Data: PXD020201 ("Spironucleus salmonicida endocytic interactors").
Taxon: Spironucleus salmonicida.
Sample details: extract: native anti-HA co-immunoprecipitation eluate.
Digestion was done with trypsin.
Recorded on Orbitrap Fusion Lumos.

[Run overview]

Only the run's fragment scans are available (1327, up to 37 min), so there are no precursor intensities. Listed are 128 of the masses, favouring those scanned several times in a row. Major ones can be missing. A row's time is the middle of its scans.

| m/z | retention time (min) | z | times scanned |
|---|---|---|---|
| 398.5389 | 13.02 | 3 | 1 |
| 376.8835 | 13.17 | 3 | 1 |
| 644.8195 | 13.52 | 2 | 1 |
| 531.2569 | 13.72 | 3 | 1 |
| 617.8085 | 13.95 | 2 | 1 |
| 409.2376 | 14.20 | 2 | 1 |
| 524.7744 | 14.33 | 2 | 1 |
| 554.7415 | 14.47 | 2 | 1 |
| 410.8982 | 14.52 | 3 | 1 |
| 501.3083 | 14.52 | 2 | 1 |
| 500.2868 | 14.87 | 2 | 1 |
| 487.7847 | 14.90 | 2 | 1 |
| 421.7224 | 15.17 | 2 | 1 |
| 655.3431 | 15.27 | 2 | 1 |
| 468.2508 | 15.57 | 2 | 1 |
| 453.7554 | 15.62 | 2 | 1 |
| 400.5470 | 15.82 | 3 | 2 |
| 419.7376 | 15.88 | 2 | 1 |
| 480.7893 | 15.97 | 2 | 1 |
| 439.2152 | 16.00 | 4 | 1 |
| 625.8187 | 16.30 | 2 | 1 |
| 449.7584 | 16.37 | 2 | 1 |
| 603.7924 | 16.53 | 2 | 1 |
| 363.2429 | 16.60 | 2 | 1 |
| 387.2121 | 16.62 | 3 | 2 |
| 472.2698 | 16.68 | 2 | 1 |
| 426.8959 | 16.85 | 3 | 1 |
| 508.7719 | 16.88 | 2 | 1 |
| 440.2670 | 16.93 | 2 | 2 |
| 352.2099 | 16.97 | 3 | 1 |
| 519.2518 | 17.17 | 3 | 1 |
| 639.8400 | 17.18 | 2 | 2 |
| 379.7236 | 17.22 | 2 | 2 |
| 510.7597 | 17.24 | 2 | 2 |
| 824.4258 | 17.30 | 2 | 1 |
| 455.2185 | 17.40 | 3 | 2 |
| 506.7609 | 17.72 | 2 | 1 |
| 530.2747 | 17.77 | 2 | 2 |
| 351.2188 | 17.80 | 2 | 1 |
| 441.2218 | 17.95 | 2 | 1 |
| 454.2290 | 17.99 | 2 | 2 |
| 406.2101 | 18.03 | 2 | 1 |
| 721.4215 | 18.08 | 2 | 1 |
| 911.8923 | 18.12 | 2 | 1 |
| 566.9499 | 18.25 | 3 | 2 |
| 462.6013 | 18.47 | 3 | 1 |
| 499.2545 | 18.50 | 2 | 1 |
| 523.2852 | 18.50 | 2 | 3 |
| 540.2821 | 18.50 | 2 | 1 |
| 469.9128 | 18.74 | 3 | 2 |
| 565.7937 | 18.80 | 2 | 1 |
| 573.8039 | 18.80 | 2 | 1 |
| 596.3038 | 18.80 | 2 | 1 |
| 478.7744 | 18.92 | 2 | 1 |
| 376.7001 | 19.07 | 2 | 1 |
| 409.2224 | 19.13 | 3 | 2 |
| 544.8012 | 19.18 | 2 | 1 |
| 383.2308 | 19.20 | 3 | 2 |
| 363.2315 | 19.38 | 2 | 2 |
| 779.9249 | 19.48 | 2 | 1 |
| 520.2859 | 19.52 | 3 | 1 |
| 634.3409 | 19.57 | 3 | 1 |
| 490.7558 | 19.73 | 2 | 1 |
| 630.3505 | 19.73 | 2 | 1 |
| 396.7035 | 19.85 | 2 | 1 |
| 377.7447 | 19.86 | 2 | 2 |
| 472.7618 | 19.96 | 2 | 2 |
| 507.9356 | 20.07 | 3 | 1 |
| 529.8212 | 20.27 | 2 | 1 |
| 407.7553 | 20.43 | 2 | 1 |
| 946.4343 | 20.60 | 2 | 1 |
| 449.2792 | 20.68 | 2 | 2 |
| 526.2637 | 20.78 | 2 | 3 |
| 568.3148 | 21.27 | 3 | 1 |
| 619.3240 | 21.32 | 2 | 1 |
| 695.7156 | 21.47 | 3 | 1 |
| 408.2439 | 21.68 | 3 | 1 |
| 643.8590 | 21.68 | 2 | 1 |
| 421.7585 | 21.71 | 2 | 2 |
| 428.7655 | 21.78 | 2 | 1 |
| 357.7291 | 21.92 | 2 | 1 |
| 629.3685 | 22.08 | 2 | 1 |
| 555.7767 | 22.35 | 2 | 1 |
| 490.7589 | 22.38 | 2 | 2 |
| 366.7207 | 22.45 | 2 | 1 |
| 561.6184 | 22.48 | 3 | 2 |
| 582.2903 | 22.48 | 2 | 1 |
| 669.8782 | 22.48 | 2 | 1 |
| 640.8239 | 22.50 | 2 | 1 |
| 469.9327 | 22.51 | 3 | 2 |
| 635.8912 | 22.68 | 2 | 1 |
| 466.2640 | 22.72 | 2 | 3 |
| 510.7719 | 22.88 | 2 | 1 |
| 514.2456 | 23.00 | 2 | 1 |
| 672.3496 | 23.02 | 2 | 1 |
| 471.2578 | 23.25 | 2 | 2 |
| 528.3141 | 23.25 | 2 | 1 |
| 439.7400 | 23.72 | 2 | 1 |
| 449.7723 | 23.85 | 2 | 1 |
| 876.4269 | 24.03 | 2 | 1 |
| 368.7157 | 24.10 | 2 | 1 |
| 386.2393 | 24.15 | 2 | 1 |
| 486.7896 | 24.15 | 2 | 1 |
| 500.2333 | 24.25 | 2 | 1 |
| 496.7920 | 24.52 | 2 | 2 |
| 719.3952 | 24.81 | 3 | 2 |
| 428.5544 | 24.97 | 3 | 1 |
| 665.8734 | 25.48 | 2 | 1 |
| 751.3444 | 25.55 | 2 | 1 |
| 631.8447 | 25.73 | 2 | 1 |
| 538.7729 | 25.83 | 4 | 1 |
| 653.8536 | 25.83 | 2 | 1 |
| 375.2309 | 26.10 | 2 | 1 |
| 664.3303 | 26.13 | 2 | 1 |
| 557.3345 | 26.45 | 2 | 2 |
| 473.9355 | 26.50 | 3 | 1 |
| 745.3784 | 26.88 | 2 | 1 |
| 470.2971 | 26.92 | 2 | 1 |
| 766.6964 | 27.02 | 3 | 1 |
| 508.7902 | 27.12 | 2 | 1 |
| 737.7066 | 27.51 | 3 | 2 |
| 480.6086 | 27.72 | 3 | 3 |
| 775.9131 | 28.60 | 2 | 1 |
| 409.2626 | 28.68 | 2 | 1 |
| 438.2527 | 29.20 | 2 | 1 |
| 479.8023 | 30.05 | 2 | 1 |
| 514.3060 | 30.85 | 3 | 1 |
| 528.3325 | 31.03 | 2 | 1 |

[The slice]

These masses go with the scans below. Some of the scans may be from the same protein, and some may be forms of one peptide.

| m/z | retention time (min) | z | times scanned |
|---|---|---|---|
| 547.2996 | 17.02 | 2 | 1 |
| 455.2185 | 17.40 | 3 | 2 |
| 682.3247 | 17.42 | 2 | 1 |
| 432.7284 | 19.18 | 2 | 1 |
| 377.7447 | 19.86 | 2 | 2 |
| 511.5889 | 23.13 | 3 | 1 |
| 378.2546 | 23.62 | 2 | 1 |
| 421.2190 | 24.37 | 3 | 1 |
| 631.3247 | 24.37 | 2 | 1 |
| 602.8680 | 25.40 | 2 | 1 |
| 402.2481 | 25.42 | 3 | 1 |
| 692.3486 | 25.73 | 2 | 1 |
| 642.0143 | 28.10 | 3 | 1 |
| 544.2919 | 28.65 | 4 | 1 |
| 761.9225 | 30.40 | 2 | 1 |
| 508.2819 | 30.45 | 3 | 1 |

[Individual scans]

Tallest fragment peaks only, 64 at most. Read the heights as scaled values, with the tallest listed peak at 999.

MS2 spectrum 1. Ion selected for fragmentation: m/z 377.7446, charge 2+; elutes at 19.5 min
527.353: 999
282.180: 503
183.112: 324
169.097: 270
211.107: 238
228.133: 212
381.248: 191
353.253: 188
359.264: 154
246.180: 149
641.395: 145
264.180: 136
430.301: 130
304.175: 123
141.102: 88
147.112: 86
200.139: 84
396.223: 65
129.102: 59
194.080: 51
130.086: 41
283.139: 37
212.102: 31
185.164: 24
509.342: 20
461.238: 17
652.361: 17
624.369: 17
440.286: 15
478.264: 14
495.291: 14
Possible identities:
* LNPALVK	99%
Assigned peaks:
| m/z | ion |
|---|---|
| 129.102 | y1-H2O |
| 130.086 | y1-NH3 |
| 141.102 | PA-CO internal |
| 147.112 | y1 |
| 169.097 | PA internal |
| 200.139 | a2 |
| 211.107 | b2-NH3 |
| 212.102 | NP internal |
| 228.133 | b2 |
| 246.180 | y2 |
| 264.180 | y5(2+) |
| 282.180 | PAL internal |
| 283.139 | NPA internal |
| 359.264 | y3 |
| 381.248 | PALV internal |
| 396.223 | b4 |
| 430.301 | y4 |
| 527.353 | y5 |
| 624.369 | y6-NH3 |
| 641.395 | y6 |

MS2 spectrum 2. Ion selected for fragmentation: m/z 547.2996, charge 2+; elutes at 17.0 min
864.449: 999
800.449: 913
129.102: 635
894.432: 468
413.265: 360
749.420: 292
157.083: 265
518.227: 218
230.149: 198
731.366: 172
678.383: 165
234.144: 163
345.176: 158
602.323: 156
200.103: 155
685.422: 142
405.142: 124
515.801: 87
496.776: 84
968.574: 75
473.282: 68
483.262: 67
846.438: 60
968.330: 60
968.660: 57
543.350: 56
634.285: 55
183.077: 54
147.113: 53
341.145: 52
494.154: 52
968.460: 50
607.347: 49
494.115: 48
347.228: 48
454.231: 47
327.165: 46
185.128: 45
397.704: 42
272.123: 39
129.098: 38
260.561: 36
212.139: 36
Possible identities:
* TKDAAM(+15.99)ILSK	99%
Assigned peaks:
| m/z | ion |
|---|---|
| 129.102 | y1-H2O |
| 147.113 | y1 |
| 212.139 | b2-H2O |
| 230.149 | b2 |
| 234.144 | y2 |
| 327.165 | b3-H2O |
| 345.176 | b3 |
| 347.228 | y3 |
| 405.142 | DAAM(+15.99) internal |
| 496.776 | y9(2+) |
| 543.350 | y5-CH4SO |
| 607.347 | y5 |
| 634.285 | b6 |
| 678.383 | y6 |
| 685.422 | y7-CH4SO |
| 749.420 | y7 |
| 800.449 | y8-CH4SO |
| 846.438 | y8-H2O |
| 864.449 | y8 |
Another precursor seems to contribute: AQYEEIANR/2 at m/z 547.27, with b2 200.103, y4 473.282, y5 602.323, y6 731.366, y7 894.432

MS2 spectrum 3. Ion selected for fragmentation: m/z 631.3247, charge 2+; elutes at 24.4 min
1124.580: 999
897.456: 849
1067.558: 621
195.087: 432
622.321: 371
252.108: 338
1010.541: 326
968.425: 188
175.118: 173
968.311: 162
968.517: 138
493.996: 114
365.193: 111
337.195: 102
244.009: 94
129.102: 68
Possible identities:
* HGGIGAYANFVR	90%
Assigned peaks:
| m/z | ion |
|---|---|
| 175.118 | y1 |
| 195.087 | b2 |
| 252.108 | b3 |
| 337.195 | a4 |
| 365.193 | b4 |
| 622.321 | prec-H2O(2+) |
| 897.456 | y8 |
| 1010.541 | y9 |
| 1067.558 | y10 |
| 1124.580 | y11 |

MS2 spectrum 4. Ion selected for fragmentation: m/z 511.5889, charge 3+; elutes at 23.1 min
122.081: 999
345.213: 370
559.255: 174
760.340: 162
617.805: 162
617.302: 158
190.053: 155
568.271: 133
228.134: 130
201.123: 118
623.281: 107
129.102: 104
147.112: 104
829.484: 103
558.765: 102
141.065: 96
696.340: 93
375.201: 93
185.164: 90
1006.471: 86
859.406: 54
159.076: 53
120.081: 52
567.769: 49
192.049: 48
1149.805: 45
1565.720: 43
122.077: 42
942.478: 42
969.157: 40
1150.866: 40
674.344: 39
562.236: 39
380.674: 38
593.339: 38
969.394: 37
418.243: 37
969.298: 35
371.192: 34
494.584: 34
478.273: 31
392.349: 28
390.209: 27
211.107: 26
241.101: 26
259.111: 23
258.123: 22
Possible identities:
* ADIVQFVHTNM(+15.99)NK	99%
Assigned peaks:
| m/z | ion |
|---|---|
| 120.081 | imm(F) |
| 129.102 | y1-H2O |
| 147.112 | y1 |
| 159.076 | a2 |
| 375.201 | VQF internal |
| 380.674 | y6(2+) |
| 558.765 | y9-H2O(2+) |
| 559.255 | y9-NH3(2+) |
| 567.769 | y9(2+) |
| 617.302 | y10(2+) |
| 617.805 | y10(2+)+i |
| 623.281 | y5 |
| 674.344 | b6 |
| 696.340 | y6-CH4SO |
| 760.340 | y6 |
| 859.406 | y7 |
| 942.478 | y8-CH4SO |
| 1006.471 | y8 |

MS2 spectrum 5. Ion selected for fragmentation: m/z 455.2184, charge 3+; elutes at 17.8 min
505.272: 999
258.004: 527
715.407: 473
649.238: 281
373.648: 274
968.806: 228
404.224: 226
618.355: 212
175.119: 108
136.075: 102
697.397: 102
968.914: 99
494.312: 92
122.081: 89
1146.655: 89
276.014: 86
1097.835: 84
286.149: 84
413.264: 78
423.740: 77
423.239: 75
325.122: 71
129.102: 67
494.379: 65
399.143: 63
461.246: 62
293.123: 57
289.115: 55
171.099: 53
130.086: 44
Possible identities:
* GGHM(+15.99)YSPLTTQR	99%
Assigned peaks:
| m/z | ion |
|---|---|
| 136.075 | imm(Y) |
| 175.119 | y1 |
| 286.149 | y2-NH3 |
| 325.122 | b6(2+) |
| 373.648 | b7(2+) |
| 399.143 | b4 |
| 404.224 | y3 |
| 505.272 | y4 |
| 618.355 | y5 |
| 649.238 | b6 |
| 697.397 | y6-H2O |
| 715.407 | y6 |

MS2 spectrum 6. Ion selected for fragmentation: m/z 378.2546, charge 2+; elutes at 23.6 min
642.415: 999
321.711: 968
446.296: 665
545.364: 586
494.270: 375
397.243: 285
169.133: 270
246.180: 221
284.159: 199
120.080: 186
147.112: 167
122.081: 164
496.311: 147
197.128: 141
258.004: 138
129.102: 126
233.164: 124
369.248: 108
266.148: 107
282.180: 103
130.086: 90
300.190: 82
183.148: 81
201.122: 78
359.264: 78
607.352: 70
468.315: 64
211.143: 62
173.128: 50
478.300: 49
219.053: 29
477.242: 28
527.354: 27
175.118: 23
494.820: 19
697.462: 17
Possible identities:
* LPVSIVK	95%
Assigned peaks:
| m/z | ion |
|---|---|
| 129.102 | y1-H2O |
| 130.086 | y1-NH3 |
| 147.112 | y1 |
| 169.133 | PV-CO internal |
| 173.128 | SI-CO internal |
| 183.148 | a2 |
| 197.128 | PV internal |
| 201.122 | SI internal |
| 211.143 | b2 |
| 246.180 | y2 |
| 266.148 | PVS-H2O internal |
| 282.180 | VSI-H2O internal |
| 284.159 | PVS internal |
| 300.190 | VSI internal |
| 321.711 | y6(2+) |
| 359.264 | y3 |
| 369.248 | prec-H2O(2+) |
| 397.243 | b4 |
| 446.296 | y4 |
| 496.311 | PVSIV internal |
| 527.354 | y5-H2O |
| 545.364 | y5 |
| 642.415 | y6 |

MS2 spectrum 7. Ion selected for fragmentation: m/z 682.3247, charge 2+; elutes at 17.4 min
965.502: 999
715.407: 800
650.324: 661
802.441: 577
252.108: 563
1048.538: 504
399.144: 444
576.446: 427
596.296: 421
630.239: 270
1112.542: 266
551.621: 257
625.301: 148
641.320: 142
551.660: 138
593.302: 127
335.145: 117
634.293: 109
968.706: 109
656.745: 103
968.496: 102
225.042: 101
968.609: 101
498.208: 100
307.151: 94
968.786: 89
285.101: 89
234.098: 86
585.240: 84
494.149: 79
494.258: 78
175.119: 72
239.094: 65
Same neutral mass as scan 5, in a different charge state and at about the same time. Recurring here: scan 5's b4, y1 and y6.
Possible identities:
* GGHM(+15.99)YSPLTTQR	99%
Assigned peaks:
| m/z | ion |
|---|---|
| 175.119 | y1 |
| 234.098 | b3-H2O |
| 252.108 | b3 |
| 285.101 | HM(+15.99) internal |
| 335.145 | b4-CH4SO |
| 399.144 | b4 |
| 498.208 | b5-CH4SO |
| 585.240 | b6-CH4SO |
| 593.302 | y10-CH4SO(2+) |
| 625.301 | y10(2+) |
| 650.324 | prec-CH4SO(2+) |
| 715.407 | y6 |
| 802.441 | y7 |
| 965.502 | y8 |
| 1048.538 | y9-CH4SO |
| 1112.542 | y9 |

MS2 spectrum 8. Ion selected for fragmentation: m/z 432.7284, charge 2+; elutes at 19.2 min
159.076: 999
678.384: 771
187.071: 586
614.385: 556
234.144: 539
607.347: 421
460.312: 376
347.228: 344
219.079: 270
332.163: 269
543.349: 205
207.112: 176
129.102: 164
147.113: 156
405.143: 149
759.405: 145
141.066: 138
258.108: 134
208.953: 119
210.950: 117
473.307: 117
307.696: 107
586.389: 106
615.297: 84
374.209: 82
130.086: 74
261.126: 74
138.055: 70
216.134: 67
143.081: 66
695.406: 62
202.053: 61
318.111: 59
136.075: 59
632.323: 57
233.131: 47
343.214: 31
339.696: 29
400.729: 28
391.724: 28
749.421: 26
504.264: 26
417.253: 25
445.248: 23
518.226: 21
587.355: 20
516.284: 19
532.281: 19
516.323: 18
Relative to scan 2, this peptide measures about 229.14 Da lighter. The peaks in common include scan 2's y1, y2, y3, y5, y6 and y7. Shifted by that mass: scan 2's b6 to 405.143 (b4 here).
Possible identities:
* DAAM(+15.99)ILSK	99%
Assigned peaks:
| m/z | ion |
|---|---|
| 129.102 | y1-H2O |
| 130.086 | y1-NH3 |
| 143.081 | AA internal |
| 147.113 | y1 |
| 159.076 | a2 |
| 187.071 | b2 |
| 216.134 | y2-H2O |
| 219.079 | AM(+15.99) internal |
| 233.131 | M(+15.99)I-CO internal |
| 234.144 | y2 |
| 258.108 | b3 |
| 261.126 | M(+15.99)I internal |
| 307.696 | y6-CH4SO(2+) |
| 332.163 | AM(+15.99)I internal |
| 339.696 | y6(2+) |
| 347.228 | y3 |
| 374.209 | M(+15.99)IL internal |
| 400.729 | prec-CH4SO(2+) |
| 405.143 | b4 |
| 445.248 | AM(+15.99)IL internal |
| 460.312 | y4 |
| 518.226 | b5 |
| 543.349 | y5-CH4SO |
| 607.347 | y5 |
| 614.385 | y6-CH4SO |
| 678.384 | y6 |
| 749.421 | y7 |

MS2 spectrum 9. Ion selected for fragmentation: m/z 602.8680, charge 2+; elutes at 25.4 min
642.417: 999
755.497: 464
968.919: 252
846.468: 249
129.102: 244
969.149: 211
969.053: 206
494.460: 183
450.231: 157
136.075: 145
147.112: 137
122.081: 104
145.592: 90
Against scan 6, the neutral mass is about 449.23 Da heavier. Recurring here: that scan's y1 and y6. Shifted by that mass: that scan's b4 to 846.468 (b8 here).
Possible identities:
* TGYKLPVSIVK	90%
Assigned peaks:
| m/z | ion |
|---|---|
| 129.102 | y1-H2O |
| 136.075 | imm(Y) |
| 147.112 | y1 |
| 450.231 | b4 |
| 642.417 | y6 |
| 755.497 | y7 |
| 846.468 | b8 |

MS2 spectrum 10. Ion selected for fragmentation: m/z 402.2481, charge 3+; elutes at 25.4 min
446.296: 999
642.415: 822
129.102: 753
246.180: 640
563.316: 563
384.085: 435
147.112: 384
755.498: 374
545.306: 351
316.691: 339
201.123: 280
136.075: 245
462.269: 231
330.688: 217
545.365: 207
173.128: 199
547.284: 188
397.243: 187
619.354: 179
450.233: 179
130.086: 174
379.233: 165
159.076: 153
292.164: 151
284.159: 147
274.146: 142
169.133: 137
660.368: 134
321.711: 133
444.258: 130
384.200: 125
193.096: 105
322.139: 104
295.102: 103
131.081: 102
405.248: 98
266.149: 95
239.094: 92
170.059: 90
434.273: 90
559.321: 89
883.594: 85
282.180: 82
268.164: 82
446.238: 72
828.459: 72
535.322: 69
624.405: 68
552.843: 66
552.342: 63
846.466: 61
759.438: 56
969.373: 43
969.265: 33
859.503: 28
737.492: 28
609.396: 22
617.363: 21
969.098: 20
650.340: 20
The same neutral mass as scan 9, at another charge and at about the same time. Recurring here: scan 9's b4, b8, y1, y6 and y7.
Possible identities:
* TGYKLPVSIVK	99%
Assigned peaks:
| m/z | ion |
|---|---|
| 129.102 | y1-H2O |
| 130.086 | y1-NH3 |
| 131.081 | a2 |
| 136.075 | imm(Y) |
| 147.112 | y1 |
| 159.076 | b2 |
| 173.128 | SI-CO internal |
| 201.123 | SI internal |
| 246.180 | y2 |
| 266.149 | PVS-H2O internal |
| 284.159 | PVS internal |
| 292.164 | YK internal |
| 321.711 | y6(2+) |
| 322.139 | b3 |
| 330.688 | b6(2+) |
| 397.243 | LPVS internal |
| 405.248 | YKL internal |
| 446.296 | y4 |
| 450.233 | b4 |
| 462.269 | GYKL internal |
| 535.322 | a5 |
| 545.306 | b5-H2O |
| 545.365 | y5 |
| 552.342 | y10(2+) |
| 552.843 | y10(2+)+i |
| 563.316 | b5 |
| 624.405 | y6-H2O |
| 642.415 | y6 |
| 660.368 | b6 |
| 737.492 | y7-H2O |
| 755.498 | y7 |
| 759.438 | b7 |
| 828.459 | b8-H2O |
| 846.466 | b8 |
| 883.594 | y8 |

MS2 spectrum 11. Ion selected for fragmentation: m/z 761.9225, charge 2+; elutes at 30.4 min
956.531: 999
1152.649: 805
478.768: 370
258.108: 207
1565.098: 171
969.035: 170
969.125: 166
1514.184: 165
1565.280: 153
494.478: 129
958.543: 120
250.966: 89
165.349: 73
Possible identities:
* AGELPVPAAFNAPIR	60%
* other	40%
Assigned peaks:
| m/z | ion |
|---|---|
| 258.108 | b3 |
| 478.768 | y9(2+) |
| 956.531 | y9 |
| 1152.649 | y11 |

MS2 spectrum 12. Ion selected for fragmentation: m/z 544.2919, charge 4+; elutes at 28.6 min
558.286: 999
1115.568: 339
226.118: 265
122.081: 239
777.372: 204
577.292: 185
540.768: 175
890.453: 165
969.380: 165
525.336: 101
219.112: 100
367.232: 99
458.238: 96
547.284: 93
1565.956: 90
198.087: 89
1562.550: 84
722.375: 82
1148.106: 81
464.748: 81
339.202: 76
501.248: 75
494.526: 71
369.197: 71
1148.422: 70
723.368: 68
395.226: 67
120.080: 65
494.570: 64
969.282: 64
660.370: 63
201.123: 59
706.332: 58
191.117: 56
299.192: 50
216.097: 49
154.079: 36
Possible identities:
* FAVASAIAGSALPQLAEAHGHR	90%
Assigned peaks:
| m/z | ion |
|---|---|
| 120.080 | imm(F) |
| 191.117 | a2 |
| 198.087 | AGS-H2O internal |
| 216.097 | AGS internal |
| 219.112 | b2 |
| 226.118 | PQ internal |
| 339.202 | LPQ internal |
| 369.197 | y3 |
| 458.238 | b5-H2O |
| 501.248 | y9-NH3(2+) |
| 547.284 | b6 |
| 558.286 | y10(2+) |
| 577.292 | y5 |
| 660.370 | b7 |
| 706.332 | y6 |
| 722.375 | y14(2+) |
| 777.372 | y7 |
| 890.453 | y8 |
| 1115.568 | y10 |

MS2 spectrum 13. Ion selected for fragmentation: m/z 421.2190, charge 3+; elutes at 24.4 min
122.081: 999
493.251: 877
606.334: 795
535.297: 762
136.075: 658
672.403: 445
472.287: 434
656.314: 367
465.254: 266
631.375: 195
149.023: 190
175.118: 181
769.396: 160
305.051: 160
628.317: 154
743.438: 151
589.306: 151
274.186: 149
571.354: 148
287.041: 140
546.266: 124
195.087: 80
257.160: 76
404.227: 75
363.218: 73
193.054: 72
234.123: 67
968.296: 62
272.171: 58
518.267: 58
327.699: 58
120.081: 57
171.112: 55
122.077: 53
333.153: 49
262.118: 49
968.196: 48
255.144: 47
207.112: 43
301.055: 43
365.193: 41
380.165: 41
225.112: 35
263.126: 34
Same neutral mass as scan 3, at another charge and at about the same time. Shared peaks include scan 3's b2, b4 and y1.
Possible identities:
* HGGIGAYANFVR	99%
Assigned peaks:
| m/z | ion |
|---|---|
| 120.081 | imm(F) |
| 136.075 | imm(Y) |
| 171.112 | GI internal |
| 175.118 | y1 |
| 195.087 | b2 |
| 234.123 | NF-CO internal |
| 257.160 | y2-NH3 |
| 262.118 | NF internal |
| 274.186 | y2 |
| 333.153 | ANF internal |
| 365.193 | b4 |
| 404.227 | y3-NH3 |
| 465.254 | a6 |
| 493.251 | b6 |
| 518.267 | y4-NH3 |
| 535.297 | y4 |
| 589.306 | y5-NH3 |
| 606.334 | y5 |
| 628.317 | a7 |
| 656.314 | b7 |
| 769.396 | y6 |

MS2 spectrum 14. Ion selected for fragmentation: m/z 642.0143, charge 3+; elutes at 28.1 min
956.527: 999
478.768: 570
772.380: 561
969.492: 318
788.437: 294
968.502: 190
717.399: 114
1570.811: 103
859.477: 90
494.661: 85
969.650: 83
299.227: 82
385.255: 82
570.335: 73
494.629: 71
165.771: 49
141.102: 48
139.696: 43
Possible identities:
* SGEKAGELPVPAAFNAPIR	90%
Assigned peaks:
| m/z | ion |
|---|---|
| 385.255 | y3 |
| 478.768 | y9(2+) |
| 570.335 | y5 |
| 717.399 | y6 |
| 772.380 | b8 |
| 788.437 | y7 |
| 859.477 | y8 |
| 956.527 | y9 |
| 968.502 | b10 |

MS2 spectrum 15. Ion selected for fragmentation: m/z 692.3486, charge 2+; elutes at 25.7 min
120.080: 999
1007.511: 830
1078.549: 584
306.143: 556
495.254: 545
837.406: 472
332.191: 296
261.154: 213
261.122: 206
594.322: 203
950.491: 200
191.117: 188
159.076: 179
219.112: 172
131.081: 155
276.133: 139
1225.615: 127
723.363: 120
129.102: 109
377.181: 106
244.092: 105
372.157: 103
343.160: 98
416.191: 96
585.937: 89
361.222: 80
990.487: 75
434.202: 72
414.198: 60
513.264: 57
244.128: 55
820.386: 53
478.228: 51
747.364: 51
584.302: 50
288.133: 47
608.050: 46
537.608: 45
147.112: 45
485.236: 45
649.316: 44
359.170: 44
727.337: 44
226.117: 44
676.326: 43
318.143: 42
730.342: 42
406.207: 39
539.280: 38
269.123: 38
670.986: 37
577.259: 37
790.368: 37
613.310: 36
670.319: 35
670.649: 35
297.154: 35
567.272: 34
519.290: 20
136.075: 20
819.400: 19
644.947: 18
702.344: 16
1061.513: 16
Possible identities:
* SAFAGLNEVYANK	99%
Assigned peaks:
| m/z | ion |
|---|---|
| 120.080 | imm(F) |
| 129.102 | y1-H2O |
| 131.081 | a2 |
| 136.075 | imm(Y) |
| 147.112 | y1 |
| 159.076 | b2 |
| 191.117 | AF-CO internal |
| 219.112 | AF internal |
| 244.092 | NE internal |
| 244.128 | y2-NH3 |
| 261.154 | y2 |
| 276.133 | FAG internal |
| 288.133 | b3-H2O |
| 306.143 | b3 |
| 332.191 | y3 |
| 343.160 | NEV internal |
| 359.170 | b4-H2O |
| 377.181 | b4 |
| 406.207 | a5 |
| 414.198 | GLNE internal |
| 416.191 | b5-H2O |
| 434.202 | b5 |
| 478.228 | y4-NH3 |
| 495.254 | y4 |
| 594.322 | y5 |
| 613.310 | y11(2+) |
| 723.363 | y6 |
| 790.368 | b8 |
| 819.400 | y7-H2O |
| 820.386 | y7-NH3 |
| 837.406 | y7 |
| 950.491 | y8 |
| 990.487 | y9-NH3 |
| 1007.511 | y9 |
| 1061.513 | y10-NH3 |
| 1078.549 | y10 |
| 1225.615 | y11 |

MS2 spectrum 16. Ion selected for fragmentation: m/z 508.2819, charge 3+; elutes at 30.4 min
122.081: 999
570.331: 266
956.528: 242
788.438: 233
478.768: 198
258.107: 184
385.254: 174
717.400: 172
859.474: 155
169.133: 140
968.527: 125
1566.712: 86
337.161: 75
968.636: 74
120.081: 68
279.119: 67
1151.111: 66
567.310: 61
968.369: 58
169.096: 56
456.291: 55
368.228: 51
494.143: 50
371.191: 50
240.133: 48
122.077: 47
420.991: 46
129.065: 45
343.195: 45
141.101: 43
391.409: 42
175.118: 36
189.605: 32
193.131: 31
Against scan 14, the neutral mass is about 401.20 Da lighter. Shared peaks include that scan's y3, y5, y6, y7, y8, y9 and y9(2+). Moved by the same mass: that scan's b8 to 371.191 (b4 here), b10 to 567.310 (b6 here).
Possible identities:
* AGELPVPAAFNAPIR	99%
Assigned peaks:
| m/z | ion |
|---|---|
| 120.081 | imm(F) |
| 129.065 | b2 |
| 141.101 | PA-CO internal |
| 169.096 | PA internal |
| 175.118 | y1 |
| 193.131 | y3(2+) |
| 240.133 | PAA internal |
| 258.107 | b3 |
| 343.195 | a4 |
| 368.228 | y3-NH3 |
| 371.191 | b4 |
| 385.254 | y3 |
| 456.291 | y4 |
| 478.768 | y9(2+) |
| 567.310 | b6 |
| 570.331 | y5 |
| 717.400 | y6 |
| 788.438 | y7 |
| 859.474 | y8 |
| 956.528 | y9 |

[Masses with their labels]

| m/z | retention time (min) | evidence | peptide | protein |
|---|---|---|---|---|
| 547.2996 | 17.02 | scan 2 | TKDAAM(+15.99)ILSK | Large ribosomal subunit protein uL4 (V6LLG6) |
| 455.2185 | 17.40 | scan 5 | GGHM(+15.99)YSPLTTQR | Large ribosomal subunit protein uL4 (V6LLG6) |
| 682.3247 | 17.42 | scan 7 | GGHM(+15.99)YSPLTTQR | Large ribosomal subunit protein uL4 (V6LLG6) |
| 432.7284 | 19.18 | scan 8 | DAAM(+15.99)ILSK | Large ribosomal subunit protein uL4 (V6LLG6) |
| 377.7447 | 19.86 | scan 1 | LNPALVK | Large ribosomal subunit protein uL4 (V6LLG6) |
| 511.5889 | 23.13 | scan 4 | ADIVQFVHTNM(+15.99)NK | Large ribosomal subunit protein uL4 (V6LLG6) |
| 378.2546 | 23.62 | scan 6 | LPVSIVK | Large ribosomal subunit protein uL4 (V6LLG6) |
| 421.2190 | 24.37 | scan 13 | HGGIGAYANFVR | Large ribosomal subunit protein uL4 (V6LLG6) |
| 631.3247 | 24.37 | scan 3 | HGGIGAYANFVR | Large ribosomal subunit protein uL4 (V6LLG6) |
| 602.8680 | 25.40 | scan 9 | TGYKLPVSIVK | Large ribosomal subunit protein uL4 (V6LLG6) |
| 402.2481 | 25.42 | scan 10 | TGYKLPVSIVK | Large ribosomal subunit protein uL4 (V6LLG6) |
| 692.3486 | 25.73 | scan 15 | SAFAGLNEVYANK | Large ribosomal subunit protein uL4 (V6LLG6) |
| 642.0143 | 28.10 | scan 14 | SGEKAGELPVPAAFNAPIR | Large ribosomal subunit protein uL4 (V6LLG6) |
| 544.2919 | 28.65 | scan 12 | FAVASAIAGSALPQLAEAHGHR | Large ribosomal subunit protein uL4 (V6LLG6) |
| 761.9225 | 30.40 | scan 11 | AGELPVPAAFNAPIR (uncertain) | Large ribosomal subunit protein uL4 (V6LLG6), if the peptide is right |
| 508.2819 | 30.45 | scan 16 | AGELPVPAAFNAPIR | Large ribosomal subunit protein uL4 (V6LLG6) |

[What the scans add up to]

- Scans 1, 2, 3, 4, 5, 6, 7, 8, 9, 10, 12, 13, 14, 15 and 16: 12 peptides of Large ribosomal subunit protein uL4 (SS50377_18866, V6LLG6). These scans cover residues 10-41, 75-98, 111-132, 151-160, 241-264 and 306-312 of its 312 residues. Scan 11 may belong here too.